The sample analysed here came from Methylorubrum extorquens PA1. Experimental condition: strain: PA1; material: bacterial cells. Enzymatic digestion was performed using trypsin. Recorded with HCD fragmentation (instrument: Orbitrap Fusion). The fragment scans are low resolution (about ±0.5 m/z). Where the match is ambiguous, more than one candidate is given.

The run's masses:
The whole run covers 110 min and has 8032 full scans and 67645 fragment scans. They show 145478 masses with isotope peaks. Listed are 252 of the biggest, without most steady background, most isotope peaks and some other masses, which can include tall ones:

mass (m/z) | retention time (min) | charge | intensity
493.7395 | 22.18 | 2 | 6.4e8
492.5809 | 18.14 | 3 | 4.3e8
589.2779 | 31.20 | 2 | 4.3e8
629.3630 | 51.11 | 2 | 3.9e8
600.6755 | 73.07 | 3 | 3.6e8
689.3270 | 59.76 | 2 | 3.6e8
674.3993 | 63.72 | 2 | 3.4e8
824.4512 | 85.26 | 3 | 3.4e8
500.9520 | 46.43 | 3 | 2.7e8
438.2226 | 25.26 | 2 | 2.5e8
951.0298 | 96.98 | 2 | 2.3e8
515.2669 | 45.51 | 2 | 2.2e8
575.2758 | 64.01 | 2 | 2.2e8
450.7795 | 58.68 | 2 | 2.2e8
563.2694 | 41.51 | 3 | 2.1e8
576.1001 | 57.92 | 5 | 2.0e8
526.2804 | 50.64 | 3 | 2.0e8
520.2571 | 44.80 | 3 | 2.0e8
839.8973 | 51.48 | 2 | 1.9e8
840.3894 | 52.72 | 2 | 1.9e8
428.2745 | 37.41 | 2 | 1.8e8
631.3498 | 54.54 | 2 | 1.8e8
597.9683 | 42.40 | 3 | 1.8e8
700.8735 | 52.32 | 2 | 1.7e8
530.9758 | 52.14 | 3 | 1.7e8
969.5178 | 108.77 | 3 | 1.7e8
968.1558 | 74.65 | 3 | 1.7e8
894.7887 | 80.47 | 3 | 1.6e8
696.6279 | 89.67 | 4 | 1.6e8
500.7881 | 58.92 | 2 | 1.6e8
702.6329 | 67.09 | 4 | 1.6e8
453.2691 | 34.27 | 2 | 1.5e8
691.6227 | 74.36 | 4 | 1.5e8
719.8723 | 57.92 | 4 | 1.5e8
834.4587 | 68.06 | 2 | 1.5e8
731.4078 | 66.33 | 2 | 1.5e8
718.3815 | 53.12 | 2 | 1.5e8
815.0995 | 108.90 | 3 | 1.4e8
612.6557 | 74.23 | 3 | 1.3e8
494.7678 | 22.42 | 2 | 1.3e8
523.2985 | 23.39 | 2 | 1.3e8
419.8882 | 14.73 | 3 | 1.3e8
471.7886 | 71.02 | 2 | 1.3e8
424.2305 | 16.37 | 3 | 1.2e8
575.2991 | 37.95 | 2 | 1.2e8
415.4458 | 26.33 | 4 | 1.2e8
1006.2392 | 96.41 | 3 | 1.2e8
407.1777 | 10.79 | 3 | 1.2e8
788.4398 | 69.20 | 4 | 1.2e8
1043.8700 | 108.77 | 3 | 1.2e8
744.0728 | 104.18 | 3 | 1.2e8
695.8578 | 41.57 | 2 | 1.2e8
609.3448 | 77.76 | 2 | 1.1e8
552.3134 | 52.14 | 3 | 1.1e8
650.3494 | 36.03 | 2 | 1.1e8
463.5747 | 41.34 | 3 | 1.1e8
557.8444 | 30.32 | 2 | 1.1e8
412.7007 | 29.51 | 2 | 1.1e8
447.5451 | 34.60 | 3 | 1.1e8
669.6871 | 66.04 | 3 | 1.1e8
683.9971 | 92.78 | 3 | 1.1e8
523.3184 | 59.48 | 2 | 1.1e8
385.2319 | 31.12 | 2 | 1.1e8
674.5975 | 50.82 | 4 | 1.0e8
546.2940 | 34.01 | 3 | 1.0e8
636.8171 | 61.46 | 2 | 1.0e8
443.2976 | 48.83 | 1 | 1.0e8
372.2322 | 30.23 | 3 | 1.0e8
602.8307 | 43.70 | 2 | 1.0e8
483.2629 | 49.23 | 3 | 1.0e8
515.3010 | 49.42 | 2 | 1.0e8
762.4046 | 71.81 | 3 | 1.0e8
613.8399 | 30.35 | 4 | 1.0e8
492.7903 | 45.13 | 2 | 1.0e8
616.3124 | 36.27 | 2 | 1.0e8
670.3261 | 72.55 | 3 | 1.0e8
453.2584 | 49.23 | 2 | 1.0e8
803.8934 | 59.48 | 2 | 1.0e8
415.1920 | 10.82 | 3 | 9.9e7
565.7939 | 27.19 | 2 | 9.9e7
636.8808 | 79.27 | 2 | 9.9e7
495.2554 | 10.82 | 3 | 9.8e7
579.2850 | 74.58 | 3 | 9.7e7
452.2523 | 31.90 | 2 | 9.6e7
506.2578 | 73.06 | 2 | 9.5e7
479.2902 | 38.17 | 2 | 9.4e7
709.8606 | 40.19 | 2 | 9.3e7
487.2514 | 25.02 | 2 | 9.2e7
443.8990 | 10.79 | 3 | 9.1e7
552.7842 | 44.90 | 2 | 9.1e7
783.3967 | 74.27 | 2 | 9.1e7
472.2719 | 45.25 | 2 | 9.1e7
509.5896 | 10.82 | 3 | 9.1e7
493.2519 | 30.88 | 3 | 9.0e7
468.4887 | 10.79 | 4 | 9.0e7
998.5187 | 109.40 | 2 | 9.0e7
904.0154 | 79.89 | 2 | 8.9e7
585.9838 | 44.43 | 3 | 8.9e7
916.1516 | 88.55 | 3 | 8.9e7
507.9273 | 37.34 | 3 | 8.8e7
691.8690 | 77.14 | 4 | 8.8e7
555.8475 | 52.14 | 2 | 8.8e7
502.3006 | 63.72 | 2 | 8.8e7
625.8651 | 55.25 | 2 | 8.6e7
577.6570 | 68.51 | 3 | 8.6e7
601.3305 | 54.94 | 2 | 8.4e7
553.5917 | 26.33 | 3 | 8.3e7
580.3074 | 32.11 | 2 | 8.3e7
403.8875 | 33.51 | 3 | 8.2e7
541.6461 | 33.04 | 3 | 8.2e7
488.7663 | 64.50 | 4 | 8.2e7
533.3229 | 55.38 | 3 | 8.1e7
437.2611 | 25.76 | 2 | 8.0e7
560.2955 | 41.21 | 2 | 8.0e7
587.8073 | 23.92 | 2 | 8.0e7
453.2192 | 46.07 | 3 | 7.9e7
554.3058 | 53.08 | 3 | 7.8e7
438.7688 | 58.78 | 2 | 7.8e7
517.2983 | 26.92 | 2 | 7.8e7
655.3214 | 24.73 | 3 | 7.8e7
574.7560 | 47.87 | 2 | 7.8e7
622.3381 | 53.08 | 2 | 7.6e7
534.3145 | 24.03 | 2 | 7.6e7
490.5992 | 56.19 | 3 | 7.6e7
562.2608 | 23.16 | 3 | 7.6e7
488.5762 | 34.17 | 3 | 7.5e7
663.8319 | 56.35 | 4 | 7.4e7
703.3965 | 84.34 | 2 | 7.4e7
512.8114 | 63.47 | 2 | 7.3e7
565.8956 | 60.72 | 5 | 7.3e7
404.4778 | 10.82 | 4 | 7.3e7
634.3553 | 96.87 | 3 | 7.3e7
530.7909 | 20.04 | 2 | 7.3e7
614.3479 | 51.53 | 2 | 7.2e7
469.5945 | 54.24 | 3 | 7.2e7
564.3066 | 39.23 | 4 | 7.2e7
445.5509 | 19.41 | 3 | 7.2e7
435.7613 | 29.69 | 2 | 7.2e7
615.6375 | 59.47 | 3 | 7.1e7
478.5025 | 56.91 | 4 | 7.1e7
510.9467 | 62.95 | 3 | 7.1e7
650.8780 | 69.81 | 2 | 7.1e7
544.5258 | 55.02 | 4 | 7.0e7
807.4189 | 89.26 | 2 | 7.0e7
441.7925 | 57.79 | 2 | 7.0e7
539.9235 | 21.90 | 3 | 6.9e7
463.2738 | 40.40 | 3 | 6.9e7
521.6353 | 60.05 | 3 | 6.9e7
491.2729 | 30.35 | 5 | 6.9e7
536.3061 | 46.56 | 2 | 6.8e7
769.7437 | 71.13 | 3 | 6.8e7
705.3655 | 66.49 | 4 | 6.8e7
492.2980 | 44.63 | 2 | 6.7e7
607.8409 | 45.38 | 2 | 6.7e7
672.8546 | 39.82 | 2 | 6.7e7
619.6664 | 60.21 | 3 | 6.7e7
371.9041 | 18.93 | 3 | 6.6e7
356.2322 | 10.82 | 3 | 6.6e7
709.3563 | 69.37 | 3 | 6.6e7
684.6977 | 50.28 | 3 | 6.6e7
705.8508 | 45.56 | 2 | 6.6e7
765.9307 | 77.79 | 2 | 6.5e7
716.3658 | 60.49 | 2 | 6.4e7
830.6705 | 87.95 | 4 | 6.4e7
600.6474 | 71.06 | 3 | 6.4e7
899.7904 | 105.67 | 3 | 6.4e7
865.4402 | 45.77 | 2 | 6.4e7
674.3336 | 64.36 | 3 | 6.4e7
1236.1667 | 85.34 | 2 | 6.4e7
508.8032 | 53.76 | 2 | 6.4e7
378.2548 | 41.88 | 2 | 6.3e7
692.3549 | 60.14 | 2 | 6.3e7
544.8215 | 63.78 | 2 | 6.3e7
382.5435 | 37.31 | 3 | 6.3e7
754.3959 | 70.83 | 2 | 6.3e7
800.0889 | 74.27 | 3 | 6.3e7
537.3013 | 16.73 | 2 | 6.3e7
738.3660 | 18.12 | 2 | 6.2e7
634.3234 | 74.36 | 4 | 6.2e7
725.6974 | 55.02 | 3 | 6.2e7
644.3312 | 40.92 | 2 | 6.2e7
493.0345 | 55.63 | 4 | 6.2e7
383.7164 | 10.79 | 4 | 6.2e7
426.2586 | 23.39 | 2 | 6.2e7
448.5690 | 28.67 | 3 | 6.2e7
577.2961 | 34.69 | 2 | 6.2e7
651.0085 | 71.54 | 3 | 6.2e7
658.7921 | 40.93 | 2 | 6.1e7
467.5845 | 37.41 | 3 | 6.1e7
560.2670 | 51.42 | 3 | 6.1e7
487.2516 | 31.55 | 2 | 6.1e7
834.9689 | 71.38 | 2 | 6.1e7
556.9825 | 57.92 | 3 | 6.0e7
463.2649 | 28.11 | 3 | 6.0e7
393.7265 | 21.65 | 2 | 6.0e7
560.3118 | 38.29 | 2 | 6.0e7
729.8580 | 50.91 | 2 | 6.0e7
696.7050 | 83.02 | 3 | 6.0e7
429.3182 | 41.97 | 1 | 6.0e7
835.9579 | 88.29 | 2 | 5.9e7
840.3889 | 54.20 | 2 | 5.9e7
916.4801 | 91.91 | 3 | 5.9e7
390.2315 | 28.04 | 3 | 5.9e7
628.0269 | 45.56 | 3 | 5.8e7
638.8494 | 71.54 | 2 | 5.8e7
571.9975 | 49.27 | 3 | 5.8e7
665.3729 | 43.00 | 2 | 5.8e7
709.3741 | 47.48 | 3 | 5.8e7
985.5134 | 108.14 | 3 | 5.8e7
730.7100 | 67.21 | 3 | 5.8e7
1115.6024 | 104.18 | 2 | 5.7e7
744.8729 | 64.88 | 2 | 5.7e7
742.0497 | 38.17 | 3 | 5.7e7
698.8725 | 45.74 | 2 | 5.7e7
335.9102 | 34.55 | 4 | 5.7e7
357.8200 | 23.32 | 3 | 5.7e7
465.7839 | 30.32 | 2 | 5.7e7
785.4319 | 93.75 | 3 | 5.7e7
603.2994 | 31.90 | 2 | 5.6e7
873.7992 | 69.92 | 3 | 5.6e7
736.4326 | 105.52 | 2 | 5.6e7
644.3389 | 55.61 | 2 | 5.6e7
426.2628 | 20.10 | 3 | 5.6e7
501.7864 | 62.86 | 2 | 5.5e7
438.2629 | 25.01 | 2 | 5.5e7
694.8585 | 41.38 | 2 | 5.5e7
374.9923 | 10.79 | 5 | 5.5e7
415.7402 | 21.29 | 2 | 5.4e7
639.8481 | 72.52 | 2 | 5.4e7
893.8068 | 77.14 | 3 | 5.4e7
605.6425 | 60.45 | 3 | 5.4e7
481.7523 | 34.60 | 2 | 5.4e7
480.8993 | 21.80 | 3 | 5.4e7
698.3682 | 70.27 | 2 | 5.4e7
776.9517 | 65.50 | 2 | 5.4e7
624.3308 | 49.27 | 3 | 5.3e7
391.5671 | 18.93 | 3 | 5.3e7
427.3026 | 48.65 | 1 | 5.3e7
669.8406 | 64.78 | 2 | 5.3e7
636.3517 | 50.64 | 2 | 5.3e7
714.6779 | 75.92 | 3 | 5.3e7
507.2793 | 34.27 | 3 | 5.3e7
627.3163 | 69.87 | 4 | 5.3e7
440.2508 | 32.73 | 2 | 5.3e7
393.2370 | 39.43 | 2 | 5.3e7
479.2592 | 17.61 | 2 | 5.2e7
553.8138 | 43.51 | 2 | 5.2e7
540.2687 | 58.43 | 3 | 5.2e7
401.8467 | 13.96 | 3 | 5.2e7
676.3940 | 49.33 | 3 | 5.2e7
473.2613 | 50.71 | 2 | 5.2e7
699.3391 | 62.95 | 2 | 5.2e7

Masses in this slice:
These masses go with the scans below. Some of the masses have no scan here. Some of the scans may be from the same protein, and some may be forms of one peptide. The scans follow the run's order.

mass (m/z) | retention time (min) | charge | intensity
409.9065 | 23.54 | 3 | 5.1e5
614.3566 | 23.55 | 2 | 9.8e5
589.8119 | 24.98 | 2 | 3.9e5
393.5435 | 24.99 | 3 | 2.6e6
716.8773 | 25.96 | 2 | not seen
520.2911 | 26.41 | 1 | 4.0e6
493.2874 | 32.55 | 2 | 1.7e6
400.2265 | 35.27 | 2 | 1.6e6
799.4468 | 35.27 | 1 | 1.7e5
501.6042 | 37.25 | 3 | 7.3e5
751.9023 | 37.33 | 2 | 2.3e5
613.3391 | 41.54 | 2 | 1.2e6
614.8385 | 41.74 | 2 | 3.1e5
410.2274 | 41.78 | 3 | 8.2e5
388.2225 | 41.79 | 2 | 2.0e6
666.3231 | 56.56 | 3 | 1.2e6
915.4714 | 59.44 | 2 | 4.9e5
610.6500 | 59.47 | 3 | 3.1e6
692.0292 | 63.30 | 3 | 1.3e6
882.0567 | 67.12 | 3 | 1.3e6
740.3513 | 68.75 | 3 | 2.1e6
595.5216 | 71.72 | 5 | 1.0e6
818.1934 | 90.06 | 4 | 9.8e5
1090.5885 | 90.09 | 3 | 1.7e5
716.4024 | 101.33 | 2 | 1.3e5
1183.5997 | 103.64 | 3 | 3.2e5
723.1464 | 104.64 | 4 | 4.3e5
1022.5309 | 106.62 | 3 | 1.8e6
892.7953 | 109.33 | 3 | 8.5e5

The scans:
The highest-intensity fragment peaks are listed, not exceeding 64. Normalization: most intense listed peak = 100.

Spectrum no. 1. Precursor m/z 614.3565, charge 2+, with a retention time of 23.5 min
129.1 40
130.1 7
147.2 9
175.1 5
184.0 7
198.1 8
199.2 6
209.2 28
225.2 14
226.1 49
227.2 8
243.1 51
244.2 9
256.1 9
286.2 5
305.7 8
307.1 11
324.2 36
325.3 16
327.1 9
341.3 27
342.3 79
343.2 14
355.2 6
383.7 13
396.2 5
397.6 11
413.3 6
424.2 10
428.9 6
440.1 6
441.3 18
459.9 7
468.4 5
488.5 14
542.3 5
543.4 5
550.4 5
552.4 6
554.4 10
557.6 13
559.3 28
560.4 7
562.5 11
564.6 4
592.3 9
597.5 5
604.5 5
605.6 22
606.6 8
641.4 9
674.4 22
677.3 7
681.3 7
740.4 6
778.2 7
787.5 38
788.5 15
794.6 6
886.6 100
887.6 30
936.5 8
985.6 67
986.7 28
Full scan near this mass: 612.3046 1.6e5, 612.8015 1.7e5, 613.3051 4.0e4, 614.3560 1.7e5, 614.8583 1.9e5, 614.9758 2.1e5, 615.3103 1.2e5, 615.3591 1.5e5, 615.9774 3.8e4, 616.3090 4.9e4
Best candidate: NKVVIDAGNAVK
Match probability: 99%
Source protein: NADP oxidoreductase (BK022_13760, A0A1S1P4N8, Methylorubrum extorquens)
What each peak is: {"886.6": "y9", "342.3": "b3", "985.6": "y10", "243.1": "b2", "226.1": "b2-NH3", "129.1": "y1-H2O", "787.5": "y8", "324.2": "b3-H2O", "887.6": "y9 isotope", "986.7": "y10 isotope", "559.3": "y6", "605.6": "prec-H2O 2+", "674.4": "y7", "441.3": "b4", "788.5": "y8 isotope", "225.2": "b2-H2O", "557.6": "y11 2+", "554.4": "b5", "424.2": "b4-NH3", "147.2": "y1", "560.4": "y6 isotope", "740.4": "b7", "542.3": "y6-NH3"}

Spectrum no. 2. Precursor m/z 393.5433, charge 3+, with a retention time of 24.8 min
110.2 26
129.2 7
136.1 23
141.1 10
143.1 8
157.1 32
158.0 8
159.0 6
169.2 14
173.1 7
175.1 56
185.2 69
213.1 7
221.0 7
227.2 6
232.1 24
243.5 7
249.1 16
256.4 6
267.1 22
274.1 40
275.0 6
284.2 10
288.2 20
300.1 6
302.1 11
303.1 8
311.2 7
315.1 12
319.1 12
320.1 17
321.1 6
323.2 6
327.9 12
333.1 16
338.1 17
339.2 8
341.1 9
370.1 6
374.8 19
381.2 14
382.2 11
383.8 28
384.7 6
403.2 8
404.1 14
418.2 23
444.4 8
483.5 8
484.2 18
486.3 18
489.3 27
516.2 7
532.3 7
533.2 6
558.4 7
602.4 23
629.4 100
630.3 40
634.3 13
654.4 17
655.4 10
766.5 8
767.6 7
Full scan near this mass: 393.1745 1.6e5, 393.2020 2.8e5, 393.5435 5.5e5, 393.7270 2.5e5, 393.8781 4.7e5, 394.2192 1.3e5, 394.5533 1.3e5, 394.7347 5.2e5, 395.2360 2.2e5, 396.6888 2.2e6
Best candidate: VLAEHPEIDR
Match probability: 99%
Source protein: Uncharacterized protein (BK022_05800, A0A1S1P321, Methylorubrum extorquens)
What each peak is: {"629.4": "y5", "185.2": "a2", "175.1": "y1", "630.3": "y5 isotope", "157.1": "y1-H2O", "383.8": "y6 2+", "110.2": "imm H", "484.2": "y8 2+", "315.1": "y5 2+ or b6-H2O 2+", "284.2": "b3", "403.2": "y3", "766.5": "y6", "213.1": "b2"}

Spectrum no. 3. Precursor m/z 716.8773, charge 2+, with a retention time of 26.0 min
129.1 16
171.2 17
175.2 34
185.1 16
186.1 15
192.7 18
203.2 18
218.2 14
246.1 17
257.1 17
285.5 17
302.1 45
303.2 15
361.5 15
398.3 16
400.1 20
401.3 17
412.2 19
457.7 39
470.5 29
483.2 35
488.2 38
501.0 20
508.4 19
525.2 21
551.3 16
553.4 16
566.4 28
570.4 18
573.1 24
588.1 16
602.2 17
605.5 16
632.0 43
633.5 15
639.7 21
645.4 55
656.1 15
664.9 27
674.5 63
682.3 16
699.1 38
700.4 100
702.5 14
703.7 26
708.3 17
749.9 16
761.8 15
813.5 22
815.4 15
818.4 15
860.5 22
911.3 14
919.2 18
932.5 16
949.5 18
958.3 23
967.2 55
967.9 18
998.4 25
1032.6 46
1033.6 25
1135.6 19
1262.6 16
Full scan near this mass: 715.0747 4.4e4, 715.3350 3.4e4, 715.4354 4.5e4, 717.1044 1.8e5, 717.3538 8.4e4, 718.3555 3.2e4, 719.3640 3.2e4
Best candidate: AVMVGDSKADVAAAK
Match probability: 99%
Source protein: Phosphoglycolate phosphatase (TK0001_3577, A0A2N9AS69, Methylorubrum extorquens)
What each peak is: {"645.4": "y7", "1032.6": "y11", "302.1": "b3", "632.0": "y13 2+", "488.2": "y10 2+", "566.4": "y12 2+", "1033.6": "y11 isotope", "860.5": "y9", "171.2": "b2", "129.1": "y1-H2O", "1262.6": "y13", "218.2": "y2"}

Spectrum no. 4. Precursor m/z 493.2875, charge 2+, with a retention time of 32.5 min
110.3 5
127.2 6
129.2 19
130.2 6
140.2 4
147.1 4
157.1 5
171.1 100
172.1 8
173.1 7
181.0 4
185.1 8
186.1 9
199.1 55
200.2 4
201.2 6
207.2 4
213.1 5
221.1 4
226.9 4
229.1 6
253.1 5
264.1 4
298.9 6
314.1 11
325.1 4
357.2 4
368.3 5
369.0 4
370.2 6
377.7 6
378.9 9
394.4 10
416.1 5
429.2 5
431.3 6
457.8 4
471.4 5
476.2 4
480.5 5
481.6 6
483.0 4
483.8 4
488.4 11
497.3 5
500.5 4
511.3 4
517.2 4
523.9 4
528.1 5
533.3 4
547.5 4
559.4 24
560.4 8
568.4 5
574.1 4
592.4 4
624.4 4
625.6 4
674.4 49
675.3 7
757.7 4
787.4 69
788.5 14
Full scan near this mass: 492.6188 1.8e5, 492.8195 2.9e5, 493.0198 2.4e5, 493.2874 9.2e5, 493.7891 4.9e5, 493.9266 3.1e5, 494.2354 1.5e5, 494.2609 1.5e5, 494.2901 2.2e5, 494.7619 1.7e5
Compared with scan 1, the neutral mass is about 242.14 Da lighter. Recurring here: scan 1's y1, y6, y7 and y8. Shifted by that mass: scan 1's b4 to 199.1 (b2 here).
Best candidate: VVIDAGNAVK
Match probability: 99%
Source protein: NADP oxidoreductase (BK022_13760, A0A1S1P4N8, Methylorubrum extorquens)
What each peak is: {"171.1": "a2", "787.4": "y8", "199.1": "b2", "674.4": "y7", "559.4": "y6", "129.2": "y1-H2O", "788.5": "y8 isotope", "488.4": "y5", "394.4": "y8 2+", "560.4": "y6 isotope", "675.3": "y7 isotope", "431.3": "y4", "147.1": "y1"}

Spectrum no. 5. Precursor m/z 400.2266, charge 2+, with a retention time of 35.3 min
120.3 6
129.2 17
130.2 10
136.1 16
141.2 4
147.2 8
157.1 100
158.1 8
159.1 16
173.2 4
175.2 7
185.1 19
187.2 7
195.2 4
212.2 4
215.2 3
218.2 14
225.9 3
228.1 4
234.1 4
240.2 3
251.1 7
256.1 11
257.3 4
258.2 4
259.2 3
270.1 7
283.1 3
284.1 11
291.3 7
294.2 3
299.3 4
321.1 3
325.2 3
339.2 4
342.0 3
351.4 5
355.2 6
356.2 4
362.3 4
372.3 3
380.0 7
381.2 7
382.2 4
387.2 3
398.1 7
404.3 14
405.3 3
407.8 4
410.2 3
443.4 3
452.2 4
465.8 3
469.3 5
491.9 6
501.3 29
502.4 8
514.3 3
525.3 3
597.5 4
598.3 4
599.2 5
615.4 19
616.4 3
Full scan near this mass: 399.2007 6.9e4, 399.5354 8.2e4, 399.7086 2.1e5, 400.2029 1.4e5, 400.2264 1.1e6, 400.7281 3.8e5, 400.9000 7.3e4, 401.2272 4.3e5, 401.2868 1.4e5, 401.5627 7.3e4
Best candidate: AINPWAK
Match probability: 98%
Source protein: GTP-binding protein (KEC54_10105, A0AAX3WMY4, Methylorubrum extorquens)
What each peak is: {"157.1": "a2", "501.3": "y4", "615.4": "y5", "185.1": "b2", "129.2": "y1-H2O", "159.1": "imm W", "404.3": "y3", "218.2": "y2", "502.4": "y4 isotope", "147.2": "y1", "405.3": "y3 isotope", "616.4": "y5 isotope"}

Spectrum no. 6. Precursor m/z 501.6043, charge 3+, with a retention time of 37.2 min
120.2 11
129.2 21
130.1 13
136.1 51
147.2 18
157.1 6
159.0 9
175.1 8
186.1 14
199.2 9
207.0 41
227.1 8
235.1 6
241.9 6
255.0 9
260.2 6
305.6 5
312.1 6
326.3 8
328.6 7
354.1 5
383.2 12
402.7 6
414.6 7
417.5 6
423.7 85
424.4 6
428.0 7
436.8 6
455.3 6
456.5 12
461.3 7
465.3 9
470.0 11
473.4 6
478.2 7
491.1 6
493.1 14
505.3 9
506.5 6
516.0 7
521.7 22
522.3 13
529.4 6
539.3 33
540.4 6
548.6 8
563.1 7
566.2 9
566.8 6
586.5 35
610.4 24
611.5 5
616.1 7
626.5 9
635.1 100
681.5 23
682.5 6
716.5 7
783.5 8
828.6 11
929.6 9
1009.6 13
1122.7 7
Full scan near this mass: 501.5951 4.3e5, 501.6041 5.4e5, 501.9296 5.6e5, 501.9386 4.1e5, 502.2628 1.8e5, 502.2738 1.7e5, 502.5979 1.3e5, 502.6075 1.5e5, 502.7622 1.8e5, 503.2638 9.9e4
Best candidate: AYPELGRENAAALK
Match probability: 99%
Source protein: NADP oxidoreductase (BK022_13760, A0A1S1P4N8, Methylorubrum extorquens)
What each peak is: {"635.1": "y12 2+", "423.7": "y12 3+", "136.1": "imm Y", "207.0": "a2", "586.5": "y11 2+", "521.7": "y10 2+", "129.2": "y1-H2O", "147.2": "y1", "465.3": "y9 2+", "929.6": "y9", "461.3": "b4", "516.0": "b9 2+", "436.8": "y8 2+", "473.4": "y5", "260.2": "y2", "235.1": "b2", "455.3": "y5-H2O"}

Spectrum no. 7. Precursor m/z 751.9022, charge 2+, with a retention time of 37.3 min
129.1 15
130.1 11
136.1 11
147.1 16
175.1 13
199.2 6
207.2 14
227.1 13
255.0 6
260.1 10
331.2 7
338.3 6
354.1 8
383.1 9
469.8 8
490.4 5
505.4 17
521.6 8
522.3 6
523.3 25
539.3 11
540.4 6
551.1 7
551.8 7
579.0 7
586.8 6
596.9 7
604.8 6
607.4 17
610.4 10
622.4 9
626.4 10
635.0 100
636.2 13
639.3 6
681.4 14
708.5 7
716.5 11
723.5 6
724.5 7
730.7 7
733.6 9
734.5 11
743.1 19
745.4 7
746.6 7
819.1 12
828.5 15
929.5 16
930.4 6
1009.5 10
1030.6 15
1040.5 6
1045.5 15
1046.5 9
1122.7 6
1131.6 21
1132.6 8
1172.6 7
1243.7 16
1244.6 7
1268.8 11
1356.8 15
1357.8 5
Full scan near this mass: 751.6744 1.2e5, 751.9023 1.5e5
Same neutral mass as scan 6, at another charge and at about the same time. Shared peaks include scan 6's y1, y9 and y12 2+.
Best candidate: AYPELGRENAAALK
Match probability: 99%
Source protein: NADP oxidoreductase (BK022_13760, A0A1S1P4N8, Methylorubrum extorquens)
What each peak is: {"635.0": "y12 2+", "743.1": "prec-H2O 2+", "1243.7": "b12", "929.5": "y9", "147.1": "y1", "1356.8": "b13", "1030.6": "b9", "129.1": "y1-H2O", "207.2": "a2", "716.5": "y7", "1268.8": "y12", "136.1": "imm Y", "622.4": "b12 2+", "1172.6": "b11", "1244.6": "b12 isotope", "331.2": "y3", "930.4": "y9 isotope", "1357.8": "b13 isotope"}

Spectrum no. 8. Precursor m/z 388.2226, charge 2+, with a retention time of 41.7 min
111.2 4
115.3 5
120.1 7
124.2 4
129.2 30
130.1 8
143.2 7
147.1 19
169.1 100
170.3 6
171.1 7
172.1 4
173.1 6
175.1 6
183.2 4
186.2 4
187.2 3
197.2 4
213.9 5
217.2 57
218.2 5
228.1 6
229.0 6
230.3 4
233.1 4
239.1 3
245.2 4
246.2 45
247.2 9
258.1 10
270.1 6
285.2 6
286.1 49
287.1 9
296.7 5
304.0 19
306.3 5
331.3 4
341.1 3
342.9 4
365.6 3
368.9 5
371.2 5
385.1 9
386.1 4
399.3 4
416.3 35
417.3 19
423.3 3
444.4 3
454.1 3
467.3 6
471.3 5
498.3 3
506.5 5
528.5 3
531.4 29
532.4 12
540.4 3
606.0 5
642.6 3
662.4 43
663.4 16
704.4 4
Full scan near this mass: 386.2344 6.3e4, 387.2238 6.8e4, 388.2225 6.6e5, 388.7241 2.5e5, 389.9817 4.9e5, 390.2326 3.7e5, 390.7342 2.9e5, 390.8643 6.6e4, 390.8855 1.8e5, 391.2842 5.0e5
Best candidate: IMDGLVK
Match probability: 99%
Source protein: GTP-binding protein (KEC54_10105, A0AAX3WMY4, Methylorubrum extorquens)
What each peak is: {"217.2": "a2", "246.2": "y2", "662.4": "y6", "416.3": "y4", "129.2": "y1-H2O", "531.4": "y5", "147.1": "y1", "663.4": "y6 isotope", "532.4": "y5 isotope", "245.2": "b2"}

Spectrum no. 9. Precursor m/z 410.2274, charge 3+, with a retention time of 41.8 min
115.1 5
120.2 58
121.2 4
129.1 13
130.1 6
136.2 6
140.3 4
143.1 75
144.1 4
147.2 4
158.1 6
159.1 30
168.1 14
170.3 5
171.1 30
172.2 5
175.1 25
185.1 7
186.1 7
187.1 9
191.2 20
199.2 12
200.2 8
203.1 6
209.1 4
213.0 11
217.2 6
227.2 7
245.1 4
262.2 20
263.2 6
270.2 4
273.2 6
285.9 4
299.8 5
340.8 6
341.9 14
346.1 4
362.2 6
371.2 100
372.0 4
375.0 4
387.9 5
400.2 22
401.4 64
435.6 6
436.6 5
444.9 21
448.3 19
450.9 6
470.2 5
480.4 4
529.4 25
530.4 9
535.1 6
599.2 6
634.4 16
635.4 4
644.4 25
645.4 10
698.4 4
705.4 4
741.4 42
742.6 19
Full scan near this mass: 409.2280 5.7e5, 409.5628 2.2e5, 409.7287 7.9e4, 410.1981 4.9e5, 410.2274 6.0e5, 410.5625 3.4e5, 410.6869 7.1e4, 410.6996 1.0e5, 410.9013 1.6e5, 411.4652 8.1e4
Best candidate: GIVAFPDEPKR
Match probability: 99%
Source protein: GTP-binding protein (KEC54_10105, A0AAX3WMY4, Methylorubrum extorquens)
What each peak is: {"371.2": "y6 2+", "143.1": "a2", "120.2": "imm F", "741.4": "y6", "171.1": "b2", "175.1": "y1", "529.4": "y4", "644.4": "y5", "400.2": "y3", "444.9": "y7 2+", "742.6": "y6 isotope", "341.9": "b7-H2O 2+", "645.4": "y5 isotope", "530.4": "y4 isotope", "480.4": "y8 2+", "270.2": "b3"}

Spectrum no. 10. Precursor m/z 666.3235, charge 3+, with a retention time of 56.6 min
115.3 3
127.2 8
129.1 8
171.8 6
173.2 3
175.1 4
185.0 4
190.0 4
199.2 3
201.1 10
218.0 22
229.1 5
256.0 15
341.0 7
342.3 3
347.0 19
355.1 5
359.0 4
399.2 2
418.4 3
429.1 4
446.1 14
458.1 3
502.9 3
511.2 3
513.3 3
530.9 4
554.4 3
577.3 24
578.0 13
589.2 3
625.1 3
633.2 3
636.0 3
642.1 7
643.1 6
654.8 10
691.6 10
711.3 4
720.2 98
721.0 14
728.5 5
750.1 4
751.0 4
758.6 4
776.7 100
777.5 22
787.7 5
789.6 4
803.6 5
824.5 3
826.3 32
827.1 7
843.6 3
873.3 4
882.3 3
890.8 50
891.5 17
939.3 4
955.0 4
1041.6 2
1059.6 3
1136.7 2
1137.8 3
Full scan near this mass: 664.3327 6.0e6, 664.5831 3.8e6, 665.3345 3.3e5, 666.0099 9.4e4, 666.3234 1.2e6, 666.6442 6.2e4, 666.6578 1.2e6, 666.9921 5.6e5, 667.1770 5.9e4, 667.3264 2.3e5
Best candidate: GC(cam)EVIGVEPGRDYATFAR
Match probability: 99%
Source protein: Methyltransferase type 11 (BK022_08020, A0A1S1P267, Methylorubrum extorquens)
What each peak is: {"776.7": "y14 2+", "720.2": "y13 2+", "890.8": "y16 2+", "826.3": "y15 2+ or b8-H2O", "577.3": "y10 2+", "218.0": "b2", "347.0": "b3", "446.1": "b4", "578.0": "b11 2+", "691.6": "y12 2+", "229.1": "y2-NH3", "728.5": "y6", "190.0": "a2", "175.1": "y1"}

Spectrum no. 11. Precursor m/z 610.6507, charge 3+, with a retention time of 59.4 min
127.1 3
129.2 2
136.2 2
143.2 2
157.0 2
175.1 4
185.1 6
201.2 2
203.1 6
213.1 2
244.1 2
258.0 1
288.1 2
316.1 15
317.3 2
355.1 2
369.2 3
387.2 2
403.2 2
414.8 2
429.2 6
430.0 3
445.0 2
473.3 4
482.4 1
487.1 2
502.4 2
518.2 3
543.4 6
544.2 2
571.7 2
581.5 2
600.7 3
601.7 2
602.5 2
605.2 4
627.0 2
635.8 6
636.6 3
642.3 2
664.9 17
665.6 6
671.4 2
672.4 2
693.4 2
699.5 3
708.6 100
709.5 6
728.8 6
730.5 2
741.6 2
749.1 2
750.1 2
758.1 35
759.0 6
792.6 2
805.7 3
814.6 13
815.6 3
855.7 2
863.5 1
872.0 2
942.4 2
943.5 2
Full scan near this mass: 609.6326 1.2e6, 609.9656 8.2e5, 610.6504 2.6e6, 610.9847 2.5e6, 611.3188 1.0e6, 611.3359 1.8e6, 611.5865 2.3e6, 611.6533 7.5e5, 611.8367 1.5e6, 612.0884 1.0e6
Best candidate: SDLVSGADLDRVEGQIR
Match probability: 99%
Source protein: GTP-binding protein (KEC54_10105, A0AAX3WMY4, Methylorubrum extorquens)
What each peak is: {"708.6": "y13 2+", "758.1": "y14 2+", "664.9": "y12 2+", "316.1": "b3", "814.6": "y15 2+", "185.1": "b2-H2O", "203.1": "b2", "473.3": "y4", "600.7": "y10 2+", "157.0": "y1-H2O"}

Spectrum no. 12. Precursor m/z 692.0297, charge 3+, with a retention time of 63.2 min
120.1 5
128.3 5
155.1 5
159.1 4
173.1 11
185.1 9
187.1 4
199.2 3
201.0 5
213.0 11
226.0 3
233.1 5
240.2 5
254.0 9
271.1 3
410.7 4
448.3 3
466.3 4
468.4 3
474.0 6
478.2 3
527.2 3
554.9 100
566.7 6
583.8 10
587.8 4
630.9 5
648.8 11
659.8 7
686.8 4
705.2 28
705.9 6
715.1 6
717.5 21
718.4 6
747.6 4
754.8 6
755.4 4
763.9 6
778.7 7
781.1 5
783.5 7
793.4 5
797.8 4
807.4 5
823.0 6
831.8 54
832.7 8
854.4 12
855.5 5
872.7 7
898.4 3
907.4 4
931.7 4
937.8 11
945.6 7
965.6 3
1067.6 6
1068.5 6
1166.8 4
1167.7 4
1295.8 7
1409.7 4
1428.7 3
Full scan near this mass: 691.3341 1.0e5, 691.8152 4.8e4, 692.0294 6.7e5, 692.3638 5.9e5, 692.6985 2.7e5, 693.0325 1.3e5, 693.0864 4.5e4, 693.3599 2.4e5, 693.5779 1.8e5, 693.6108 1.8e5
Best candidate: none found

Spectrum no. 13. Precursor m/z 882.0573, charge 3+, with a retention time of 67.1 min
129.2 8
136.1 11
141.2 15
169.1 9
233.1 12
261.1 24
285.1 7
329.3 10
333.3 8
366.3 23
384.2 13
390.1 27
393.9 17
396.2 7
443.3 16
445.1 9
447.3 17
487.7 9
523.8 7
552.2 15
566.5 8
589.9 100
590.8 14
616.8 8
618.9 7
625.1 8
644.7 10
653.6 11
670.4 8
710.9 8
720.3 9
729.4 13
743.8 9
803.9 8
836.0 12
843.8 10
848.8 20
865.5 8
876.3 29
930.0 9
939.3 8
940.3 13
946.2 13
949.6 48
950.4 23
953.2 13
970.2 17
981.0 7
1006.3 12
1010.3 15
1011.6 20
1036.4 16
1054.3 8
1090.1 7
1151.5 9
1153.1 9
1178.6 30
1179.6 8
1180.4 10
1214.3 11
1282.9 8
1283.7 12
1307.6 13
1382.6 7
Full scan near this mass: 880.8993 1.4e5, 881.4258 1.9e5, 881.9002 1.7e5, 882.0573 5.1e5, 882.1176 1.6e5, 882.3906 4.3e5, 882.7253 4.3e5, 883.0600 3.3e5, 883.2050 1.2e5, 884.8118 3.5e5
Best candidate: HFVPFTGYPYEGAPAAC(cam)NLC(cam)GC(cam)R
Match probability: 99%
Source protein: Methyltransferase type 11 (BK022_08020, A0A1S1P267, Methylorubrum extorquens)
What each peak is: {"589.9": "y10 2+", "949.6": "b8", "1178.6": "y10", "876.3": "prec-H2O 3+", "950.4": "b8 isotope", "366.3": "b3-H2O", "848.8": "y15 2+", "393.9": "b7 2+", "1010.3": "y8", "552.2": "y4", "384.2": "b3", "729.4": "b6", "136.1": "imm Y", "653.6": "y12 2+", "1180.4": "y21 2+", "930.0": "y16 2+", "333.3": "y5 2+", "939.3": "y7", "625.1": "y11 2+", "1179.6": "y10 isotope", "285.1": "b2", "523.8": "b9 2+"}

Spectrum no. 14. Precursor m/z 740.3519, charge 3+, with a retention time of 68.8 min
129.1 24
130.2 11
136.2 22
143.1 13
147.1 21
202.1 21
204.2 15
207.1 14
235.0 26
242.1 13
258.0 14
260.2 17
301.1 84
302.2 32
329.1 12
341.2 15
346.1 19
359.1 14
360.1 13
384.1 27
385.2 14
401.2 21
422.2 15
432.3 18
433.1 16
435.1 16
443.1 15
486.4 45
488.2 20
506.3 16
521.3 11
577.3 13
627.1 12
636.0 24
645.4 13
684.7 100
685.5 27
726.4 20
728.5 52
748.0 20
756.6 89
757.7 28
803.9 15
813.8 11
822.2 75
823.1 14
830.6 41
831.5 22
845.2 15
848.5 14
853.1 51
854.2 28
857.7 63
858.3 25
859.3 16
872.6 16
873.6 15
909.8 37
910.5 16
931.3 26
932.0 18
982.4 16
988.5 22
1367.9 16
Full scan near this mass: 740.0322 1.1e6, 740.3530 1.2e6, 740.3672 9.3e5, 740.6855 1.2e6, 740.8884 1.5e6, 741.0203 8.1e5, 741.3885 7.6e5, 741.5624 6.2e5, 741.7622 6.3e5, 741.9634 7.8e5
Best candidate: AADTFAMGSPGFGHDLSAPELK
Match probability: 99%
Source protein: NADP oxidoreductase (BK022_13760, A0A1S1P4N8, Methylorubrum extorquens)
What each peak is: {"684.7": "y13 2+", "756.6": "y15 2+", "822.2": "y16 2+", "857.7": "y17 2+", "486.4": "y4", "931.3": "y18 2+", "129.1": "y1-H2O", "636.0": "y12 2+", "988.5": "b11-H2O", "147.1": "y1", "260.2": "y2", "506.3": "b5", "872.6": "y8", "1367.9": "y13", "341.2": "b4-H2O", "258.0": "b3", "359.1": "b4", "143.1": "b2", "577.3": "b6 or b12 2+"}

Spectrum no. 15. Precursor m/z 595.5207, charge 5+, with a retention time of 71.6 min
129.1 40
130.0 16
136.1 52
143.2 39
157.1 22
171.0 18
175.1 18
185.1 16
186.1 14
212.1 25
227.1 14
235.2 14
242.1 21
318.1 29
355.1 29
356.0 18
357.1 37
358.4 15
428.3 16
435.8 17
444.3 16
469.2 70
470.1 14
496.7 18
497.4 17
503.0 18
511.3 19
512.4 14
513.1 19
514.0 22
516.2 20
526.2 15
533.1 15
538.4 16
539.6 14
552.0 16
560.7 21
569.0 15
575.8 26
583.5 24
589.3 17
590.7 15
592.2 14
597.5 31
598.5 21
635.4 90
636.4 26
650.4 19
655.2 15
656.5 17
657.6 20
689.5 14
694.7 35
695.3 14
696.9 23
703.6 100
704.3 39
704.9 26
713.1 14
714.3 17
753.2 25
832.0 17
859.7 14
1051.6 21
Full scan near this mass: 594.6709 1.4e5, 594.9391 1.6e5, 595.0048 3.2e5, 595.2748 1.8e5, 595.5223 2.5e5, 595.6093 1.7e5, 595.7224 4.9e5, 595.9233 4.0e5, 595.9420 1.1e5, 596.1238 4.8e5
Best candidate: LAGWLKPDGILYAAVPNMAATGKPPHER
Match probability: 99%
Source protein: Methyltransferase type 11 (BK022_08020, A0A1S1P267, Methylorubrum extorquens)
What each peak is: {"703.6": "y13 2+", "635.4": "y5", "136.1": "imm Y", "636.4": "y5 isotope", "753.2": "y14 2+", "157.1": "a2 or y1-H2O", "1051.6": "b10", "242.1": "b3", "175.1": "y1", "185.1": "b2", "538.4": "y4", "428.3": "b4", "526.2": "y15 3+ or b10 2+", "592.2": "prec-H2O 5+"}

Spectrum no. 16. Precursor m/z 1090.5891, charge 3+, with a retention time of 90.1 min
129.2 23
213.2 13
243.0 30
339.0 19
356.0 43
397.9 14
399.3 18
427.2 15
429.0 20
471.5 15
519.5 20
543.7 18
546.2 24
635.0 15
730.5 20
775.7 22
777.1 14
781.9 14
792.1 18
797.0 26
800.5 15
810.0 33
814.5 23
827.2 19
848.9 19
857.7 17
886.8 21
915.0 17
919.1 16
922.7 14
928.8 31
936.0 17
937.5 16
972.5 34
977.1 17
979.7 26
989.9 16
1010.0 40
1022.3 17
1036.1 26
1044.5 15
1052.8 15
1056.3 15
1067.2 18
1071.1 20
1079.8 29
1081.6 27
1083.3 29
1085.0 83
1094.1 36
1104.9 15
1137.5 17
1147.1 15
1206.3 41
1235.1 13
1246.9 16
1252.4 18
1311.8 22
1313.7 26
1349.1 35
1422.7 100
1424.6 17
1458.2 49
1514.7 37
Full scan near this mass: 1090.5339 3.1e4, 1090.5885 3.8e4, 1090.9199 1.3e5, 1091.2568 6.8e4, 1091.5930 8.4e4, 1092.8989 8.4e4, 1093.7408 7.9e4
Best candidate: NQIAFADVILLNKSDLVSGADLDRVEGQIR
Match probability: 90%
Source protein: GTP-binding protein (KEC54_10105, A0AAX3WMY4, Methylorubrum extorquens)
What each peak is: {"1422.7": "y26 2+", "1458.2": "y27 2+", "356.0": "b3", "1206.3": "y22 2+", "1010.0": "y28 3+", "1514.7": "y14", "1349.1": "y25 2+", "972.5": "y8 or b9", "243.0": "b2", "979.7": "y18 2+", "814.5": "y15 2+", "339.0": "b3-NH3", "399.3": "y3-NH3 or a4", "919.1": "b17-H2O 2+", "1052.8": "y29 3+", "427.2": "b4"}

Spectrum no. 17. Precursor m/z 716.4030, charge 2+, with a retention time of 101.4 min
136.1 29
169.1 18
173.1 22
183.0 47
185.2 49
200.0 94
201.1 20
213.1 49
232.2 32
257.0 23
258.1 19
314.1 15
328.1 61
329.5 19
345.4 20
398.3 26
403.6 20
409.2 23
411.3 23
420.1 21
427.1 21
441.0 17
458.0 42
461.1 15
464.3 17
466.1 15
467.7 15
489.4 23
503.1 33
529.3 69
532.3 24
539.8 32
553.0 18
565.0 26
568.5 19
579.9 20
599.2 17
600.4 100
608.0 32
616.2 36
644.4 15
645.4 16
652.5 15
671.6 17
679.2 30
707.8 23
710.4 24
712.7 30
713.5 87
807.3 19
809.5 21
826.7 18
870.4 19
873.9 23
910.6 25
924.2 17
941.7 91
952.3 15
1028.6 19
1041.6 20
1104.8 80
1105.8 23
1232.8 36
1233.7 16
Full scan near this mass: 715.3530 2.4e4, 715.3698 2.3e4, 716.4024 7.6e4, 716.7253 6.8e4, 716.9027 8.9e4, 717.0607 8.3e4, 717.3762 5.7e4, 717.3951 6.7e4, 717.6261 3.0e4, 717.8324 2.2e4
Best candidate: AQQYDLLAALLGR
Match probability: 99%
Source protein: Cytoplasmic chaperone TorD (TK0001_6074, A0A2N9AZ90, Methylorubrum extorquens)
What each peak is: {"600.4": "y6", "200.0": "b2", "941.7": "y9", "713.5": "y7", "1104.8": "y10", "529.3": "y5", "328.1": "b3", "183.0": "b2-NH3", "1232.8": "y11", "232.2": "y2", "136.1": "imm Y", "1105.8": "y10 isotope", "809.5": "y8-NH3", "345.4": "y3", "826.7": "y8", "553.0": "y10 2+", "1233.7": "y11 isotope"}

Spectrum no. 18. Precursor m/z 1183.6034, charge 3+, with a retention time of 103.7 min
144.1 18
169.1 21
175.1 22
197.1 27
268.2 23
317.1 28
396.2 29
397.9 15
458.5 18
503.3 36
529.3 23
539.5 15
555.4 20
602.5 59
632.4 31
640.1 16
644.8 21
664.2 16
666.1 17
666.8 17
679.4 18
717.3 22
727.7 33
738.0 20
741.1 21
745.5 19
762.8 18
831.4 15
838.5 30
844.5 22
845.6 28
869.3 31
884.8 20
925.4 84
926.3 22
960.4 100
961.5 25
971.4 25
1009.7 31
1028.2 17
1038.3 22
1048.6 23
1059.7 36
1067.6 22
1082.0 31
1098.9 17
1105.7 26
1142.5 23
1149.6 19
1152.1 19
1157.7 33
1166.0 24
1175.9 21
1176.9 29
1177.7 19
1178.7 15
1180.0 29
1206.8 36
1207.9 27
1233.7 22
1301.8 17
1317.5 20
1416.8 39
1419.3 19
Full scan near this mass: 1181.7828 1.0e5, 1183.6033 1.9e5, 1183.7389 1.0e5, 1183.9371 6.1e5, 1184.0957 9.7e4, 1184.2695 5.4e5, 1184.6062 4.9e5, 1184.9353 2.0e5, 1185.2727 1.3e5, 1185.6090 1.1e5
Best candidate: GKFDAIIVETTGLADPAPVAQTFFVDQDVGEAAR
Match probability: 99%
Source protein: GTP-binding protein (KEC54_10105, A0AAX3WMY4, Methylorubrum extorquens)
What each peak is: {"960.4": "y9", "925.4": "y17 2+", "602.5": "y6", "1416.8": "b14 or b27 2+", "1059.7": "y10", "1206.8": "y11", "503.3": "y5", "1157.7": "b11-H2O", "632.4": "b6", "1009.7": "y19 2+", "317.1": "y3", "845.6": "y8", "1207.9": "y11 isotope", "961.5": "y9 isotope", "717.3": "y7", "844.5": "b8", "175.1": "y1", "169.1": "b2-NH3", "1175.9": "b11", "745.5": "b7", "1098.9": "b22 2+"}

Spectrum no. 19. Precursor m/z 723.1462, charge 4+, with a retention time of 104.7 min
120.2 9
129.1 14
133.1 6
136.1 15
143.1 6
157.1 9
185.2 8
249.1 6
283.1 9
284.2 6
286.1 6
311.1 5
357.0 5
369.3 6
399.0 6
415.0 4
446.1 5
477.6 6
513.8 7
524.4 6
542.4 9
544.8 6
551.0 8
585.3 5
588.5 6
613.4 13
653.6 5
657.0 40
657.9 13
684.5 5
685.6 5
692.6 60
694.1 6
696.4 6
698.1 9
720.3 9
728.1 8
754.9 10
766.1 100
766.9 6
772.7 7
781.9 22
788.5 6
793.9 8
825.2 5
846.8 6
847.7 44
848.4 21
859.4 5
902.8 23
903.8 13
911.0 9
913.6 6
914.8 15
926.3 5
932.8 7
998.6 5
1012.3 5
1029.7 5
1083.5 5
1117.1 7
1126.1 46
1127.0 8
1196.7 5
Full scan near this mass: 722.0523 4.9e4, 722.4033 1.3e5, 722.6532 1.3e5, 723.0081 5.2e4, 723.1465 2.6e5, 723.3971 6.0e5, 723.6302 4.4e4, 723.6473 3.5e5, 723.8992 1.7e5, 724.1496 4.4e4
Best candidate: LAVDLKPMSAGLYFASGAWIWPALRR
Match probability: 99%
Source protein: Methyltransferase type 11 (BK022_08020, A0A1S1P267, Methylorubrum extorquens)
What each peak is: {"766.1": "y13 2+", "692.6": "y12 2+", "847.7": "y14 2+", "657.0": "y11 2+", "902.8": "y24 3+", "136.1": "imm Y", "613.4": "y10 2+", "157.1": "a2 or y1-H2O", "720.3": "b7-NH3", "120.2": "imm F", "542.4": "b11 2+", "185.2": "b2", "793.9": "y21 3+", "932.8": "y16 2+", "513.8": "b10 2+", "369.3": "b7 2+", "1196.7": "b12", "1083.5": "b11"}

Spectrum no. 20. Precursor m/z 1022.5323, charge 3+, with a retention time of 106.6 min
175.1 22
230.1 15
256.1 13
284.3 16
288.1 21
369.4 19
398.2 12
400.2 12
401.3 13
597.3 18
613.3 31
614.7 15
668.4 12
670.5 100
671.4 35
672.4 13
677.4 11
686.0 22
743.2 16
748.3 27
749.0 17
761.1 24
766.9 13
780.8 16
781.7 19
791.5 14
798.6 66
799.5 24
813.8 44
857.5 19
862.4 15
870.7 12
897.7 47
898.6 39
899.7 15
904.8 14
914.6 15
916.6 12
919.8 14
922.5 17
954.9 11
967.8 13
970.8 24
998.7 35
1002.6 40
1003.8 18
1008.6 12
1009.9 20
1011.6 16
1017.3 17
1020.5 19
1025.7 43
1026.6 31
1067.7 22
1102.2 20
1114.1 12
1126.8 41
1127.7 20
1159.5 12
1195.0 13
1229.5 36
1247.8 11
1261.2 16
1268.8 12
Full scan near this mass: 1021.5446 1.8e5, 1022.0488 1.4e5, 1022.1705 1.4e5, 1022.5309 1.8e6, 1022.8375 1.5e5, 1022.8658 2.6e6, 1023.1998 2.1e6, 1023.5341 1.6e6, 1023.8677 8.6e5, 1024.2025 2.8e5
Best candidate: IDGPVDPEKFMPWISNLTQVQGPDILR
Match probability: 99%
Source protein: GTP-binding protein (KEC54_10105, A0AAX3WMY4, Methylorubrum extorquens)
What each peak is: {"670.5": "y6", "798.6": "y7", "897.7": "y8", "813.8": "b14 2+", "1025.7": "y9", "1126.8": "y10", "1229.5": "b11", "671.4": "y6 isotope", "1026.6": "y9 isotope", "613.3": "y5", "799.5": "y7 isotope", "970.8": "b17 2+", "175.1": "y1", "288.1": "y2", "1127.7": "y10 isotope", "597.3": "b6", "862.4": "y22 3+ or y15-NH3 2+", "401.3": "y3", "870.7": "y15 2+", "1008.6": "y9-NH3", "677.4": "y12 2+ or b7-NH3"}

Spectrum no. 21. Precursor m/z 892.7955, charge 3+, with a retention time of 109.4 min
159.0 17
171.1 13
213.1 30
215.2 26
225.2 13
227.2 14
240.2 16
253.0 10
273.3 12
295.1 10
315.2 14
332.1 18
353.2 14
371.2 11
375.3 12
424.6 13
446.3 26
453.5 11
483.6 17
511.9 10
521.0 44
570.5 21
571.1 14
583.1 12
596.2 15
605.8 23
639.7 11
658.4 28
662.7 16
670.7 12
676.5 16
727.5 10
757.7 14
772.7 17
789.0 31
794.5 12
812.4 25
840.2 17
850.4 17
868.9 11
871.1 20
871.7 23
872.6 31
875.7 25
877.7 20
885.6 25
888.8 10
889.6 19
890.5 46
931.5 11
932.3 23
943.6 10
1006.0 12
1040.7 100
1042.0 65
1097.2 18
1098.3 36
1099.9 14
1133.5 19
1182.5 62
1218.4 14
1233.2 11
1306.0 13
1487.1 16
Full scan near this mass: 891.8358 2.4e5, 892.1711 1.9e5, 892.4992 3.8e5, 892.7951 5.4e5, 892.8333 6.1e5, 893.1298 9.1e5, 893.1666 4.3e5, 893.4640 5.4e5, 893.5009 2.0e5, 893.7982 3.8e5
Best candidate: ELAPDWVIEHFDALPDAVDALLAR
Match probability: 90%
Source protein: Phosphoglycolate phosphatase (TK0001_3577, A0A2N9AS69, Methylorubrum extorquens)
What each peak is: {"1040.7": "y10", "1182.5": "y21 2+", "521.0": "y10 2+", "658.4": "y6", "215.2": "a2", "812.4": "y15 2+ or y22 3+", "1133.5": "y20 2+", "159.0": "imm W", "757.7": "y7", "225.2": "b2-H2O", "670.7": "y13 2+", "943.6": "y9"}

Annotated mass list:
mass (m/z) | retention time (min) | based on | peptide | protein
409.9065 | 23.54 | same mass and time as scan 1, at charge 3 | NKVVIDAGNAVK | NADP oxidoreductase (A0A1S1P4N8)
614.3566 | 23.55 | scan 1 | NKVVIDAGNAVK | NADP oxidoreductase (A0A1S1P4N8)
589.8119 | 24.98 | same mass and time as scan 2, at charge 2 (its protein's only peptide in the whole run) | VLAEHPEIDR | Uncharacterized protein (A0A1S1P321) (rests on one peptide)
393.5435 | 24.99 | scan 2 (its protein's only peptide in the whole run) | VLAEHPEIDR | Uncharacterized protein (A0A1S1P321) (rests on one peptide)
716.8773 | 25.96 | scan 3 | AVMVGDSKADVAAAK | Phosphoglycolate phosphatase (A0A2N9AS69)
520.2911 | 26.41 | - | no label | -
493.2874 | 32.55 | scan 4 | VVIDAGNAVK | NADP oxidoreductase (A0A1S1P4N8)
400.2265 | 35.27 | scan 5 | AINPWAK | GTP-binding protein (A0AAX3WMY4)
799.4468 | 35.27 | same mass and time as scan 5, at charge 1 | AINPWAK | GTP-binding protein (A0AAX3WMY4)
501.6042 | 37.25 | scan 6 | AYPELGRENAAALK | NADP oxidoreductase (A0A1S1P4N8)
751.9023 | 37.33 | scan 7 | AYPELGRENAAALK | NADP oxidoreductase (A0A1S1P4N8)
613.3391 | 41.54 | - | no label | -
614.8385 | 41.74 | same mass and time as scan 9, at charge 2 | GIVAFPDEPKR | GTP-binding protein (A0AAX3WMY4)
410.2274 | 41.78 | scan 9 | GIVAFPDEPKR | GTP-binding protein (A0AAX3WMY4)
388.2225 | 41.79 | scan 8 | IMDGLVK | GTP-binding protein (A0AAX3WMY4)
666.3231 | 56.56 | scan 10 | GC(cam)EVIGVEPGRDYATFAR | Methyltransferase type 11 (A0A1S1P267)
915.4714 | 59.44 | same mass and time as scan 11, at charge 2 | SDLVSGADLDRVEGQIR | GTP-binding protein (A0AAX3WMY4)
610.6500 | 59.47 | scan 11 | SDLVSGADLDRVEGQIR | GTP-binding protein (A0AAX3WMY4)
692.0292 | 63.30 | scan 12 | no label | -
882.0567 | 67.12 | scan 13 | HFVPFTGYPYEGAPAAC(cam)NLC(cam)GC(cam)R | Methyltransferase type 11 (A0A1S1P267)
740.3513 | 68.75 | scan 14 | AADTFAMGSPGFGHDLSAPELK | NADP oxidoreductase (A0A1S1P4N8)
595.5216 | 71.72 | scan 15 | LAGWLKPDGILYAAVPNMAATGKPPHER | Methyltransferase type 11 (A0A1S1P267)
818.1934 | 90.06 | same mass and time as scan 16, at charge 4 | NQIAFADVILLNKSDLVSGADLDRVEGQIR | GTP-binding protein (A0AAX3WMY4)
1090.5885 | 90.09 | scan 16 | NQIAFADVILLNKSDLVSGADLDRVEGQIR | GTP-binding protein (A0AAX3WMY4)
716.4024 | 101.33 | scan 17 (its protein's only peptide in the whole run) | AQQYDLLAALLGR | Cytoplasmic chaperone TorD (A0A2N9AZ90) (rests on one peptide)
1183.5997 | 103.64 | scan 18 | GKFDAIIVETTGLADPAPVAQTFFVDQDVGEAAR | GTP-binding protein (A0AAX3WMY4)
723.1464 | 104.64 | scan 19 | LAVDLKPMSAGLYFASGAWIWPALRR | Methyltransferase type 11 (A0A1S1P267)
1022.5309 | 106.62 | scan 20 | IDGPVDPEKFMPWISNLTQVQGPDILR | GTP-binding protein (A0AAX3WMY4)
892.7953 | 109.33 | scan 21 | ELAPDWVIEHFDALPDAVDALLAR | Phosphoglycolate phosphatase (A0A2N9AS69)

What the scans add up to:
- Scans 1, 4, 6, 7 and 14: 4 peptides of NADP oxidoreductase (BK022_13760, A0A1S1P4N8, Methylorubrum extorquens). These scans cover residues 107-132 and 217-238 of its 245 residues.
- Scans 3 and 21: 2 peptides of Phosphoglycolate phosphatase (TK0001_3577, A0A2N9AS69, Methylorubrum extorquens). These scans cover residues 176-190 and 210-233 of its 240 residues.
- Scans 5, 8, 9, 11, 16, 18 and 20: 7 peptides of GTP-binding protein (KEC54_10105, A0AAX3WMY4, Methylorubrum extorquens). These scans cover residues 85-91, 94-127, 152-188, 240-266 and 269-279 of its 328 residues.
- Scans 10, 13, 15 and 19: 4 peptides of Methyltransferase type 11 (BK022_08020, A0A1S1P267, Methylorubrum extorquens). These scans cover residues 10-32, 136-153, 197-224 and 281-306 of its 323 residues.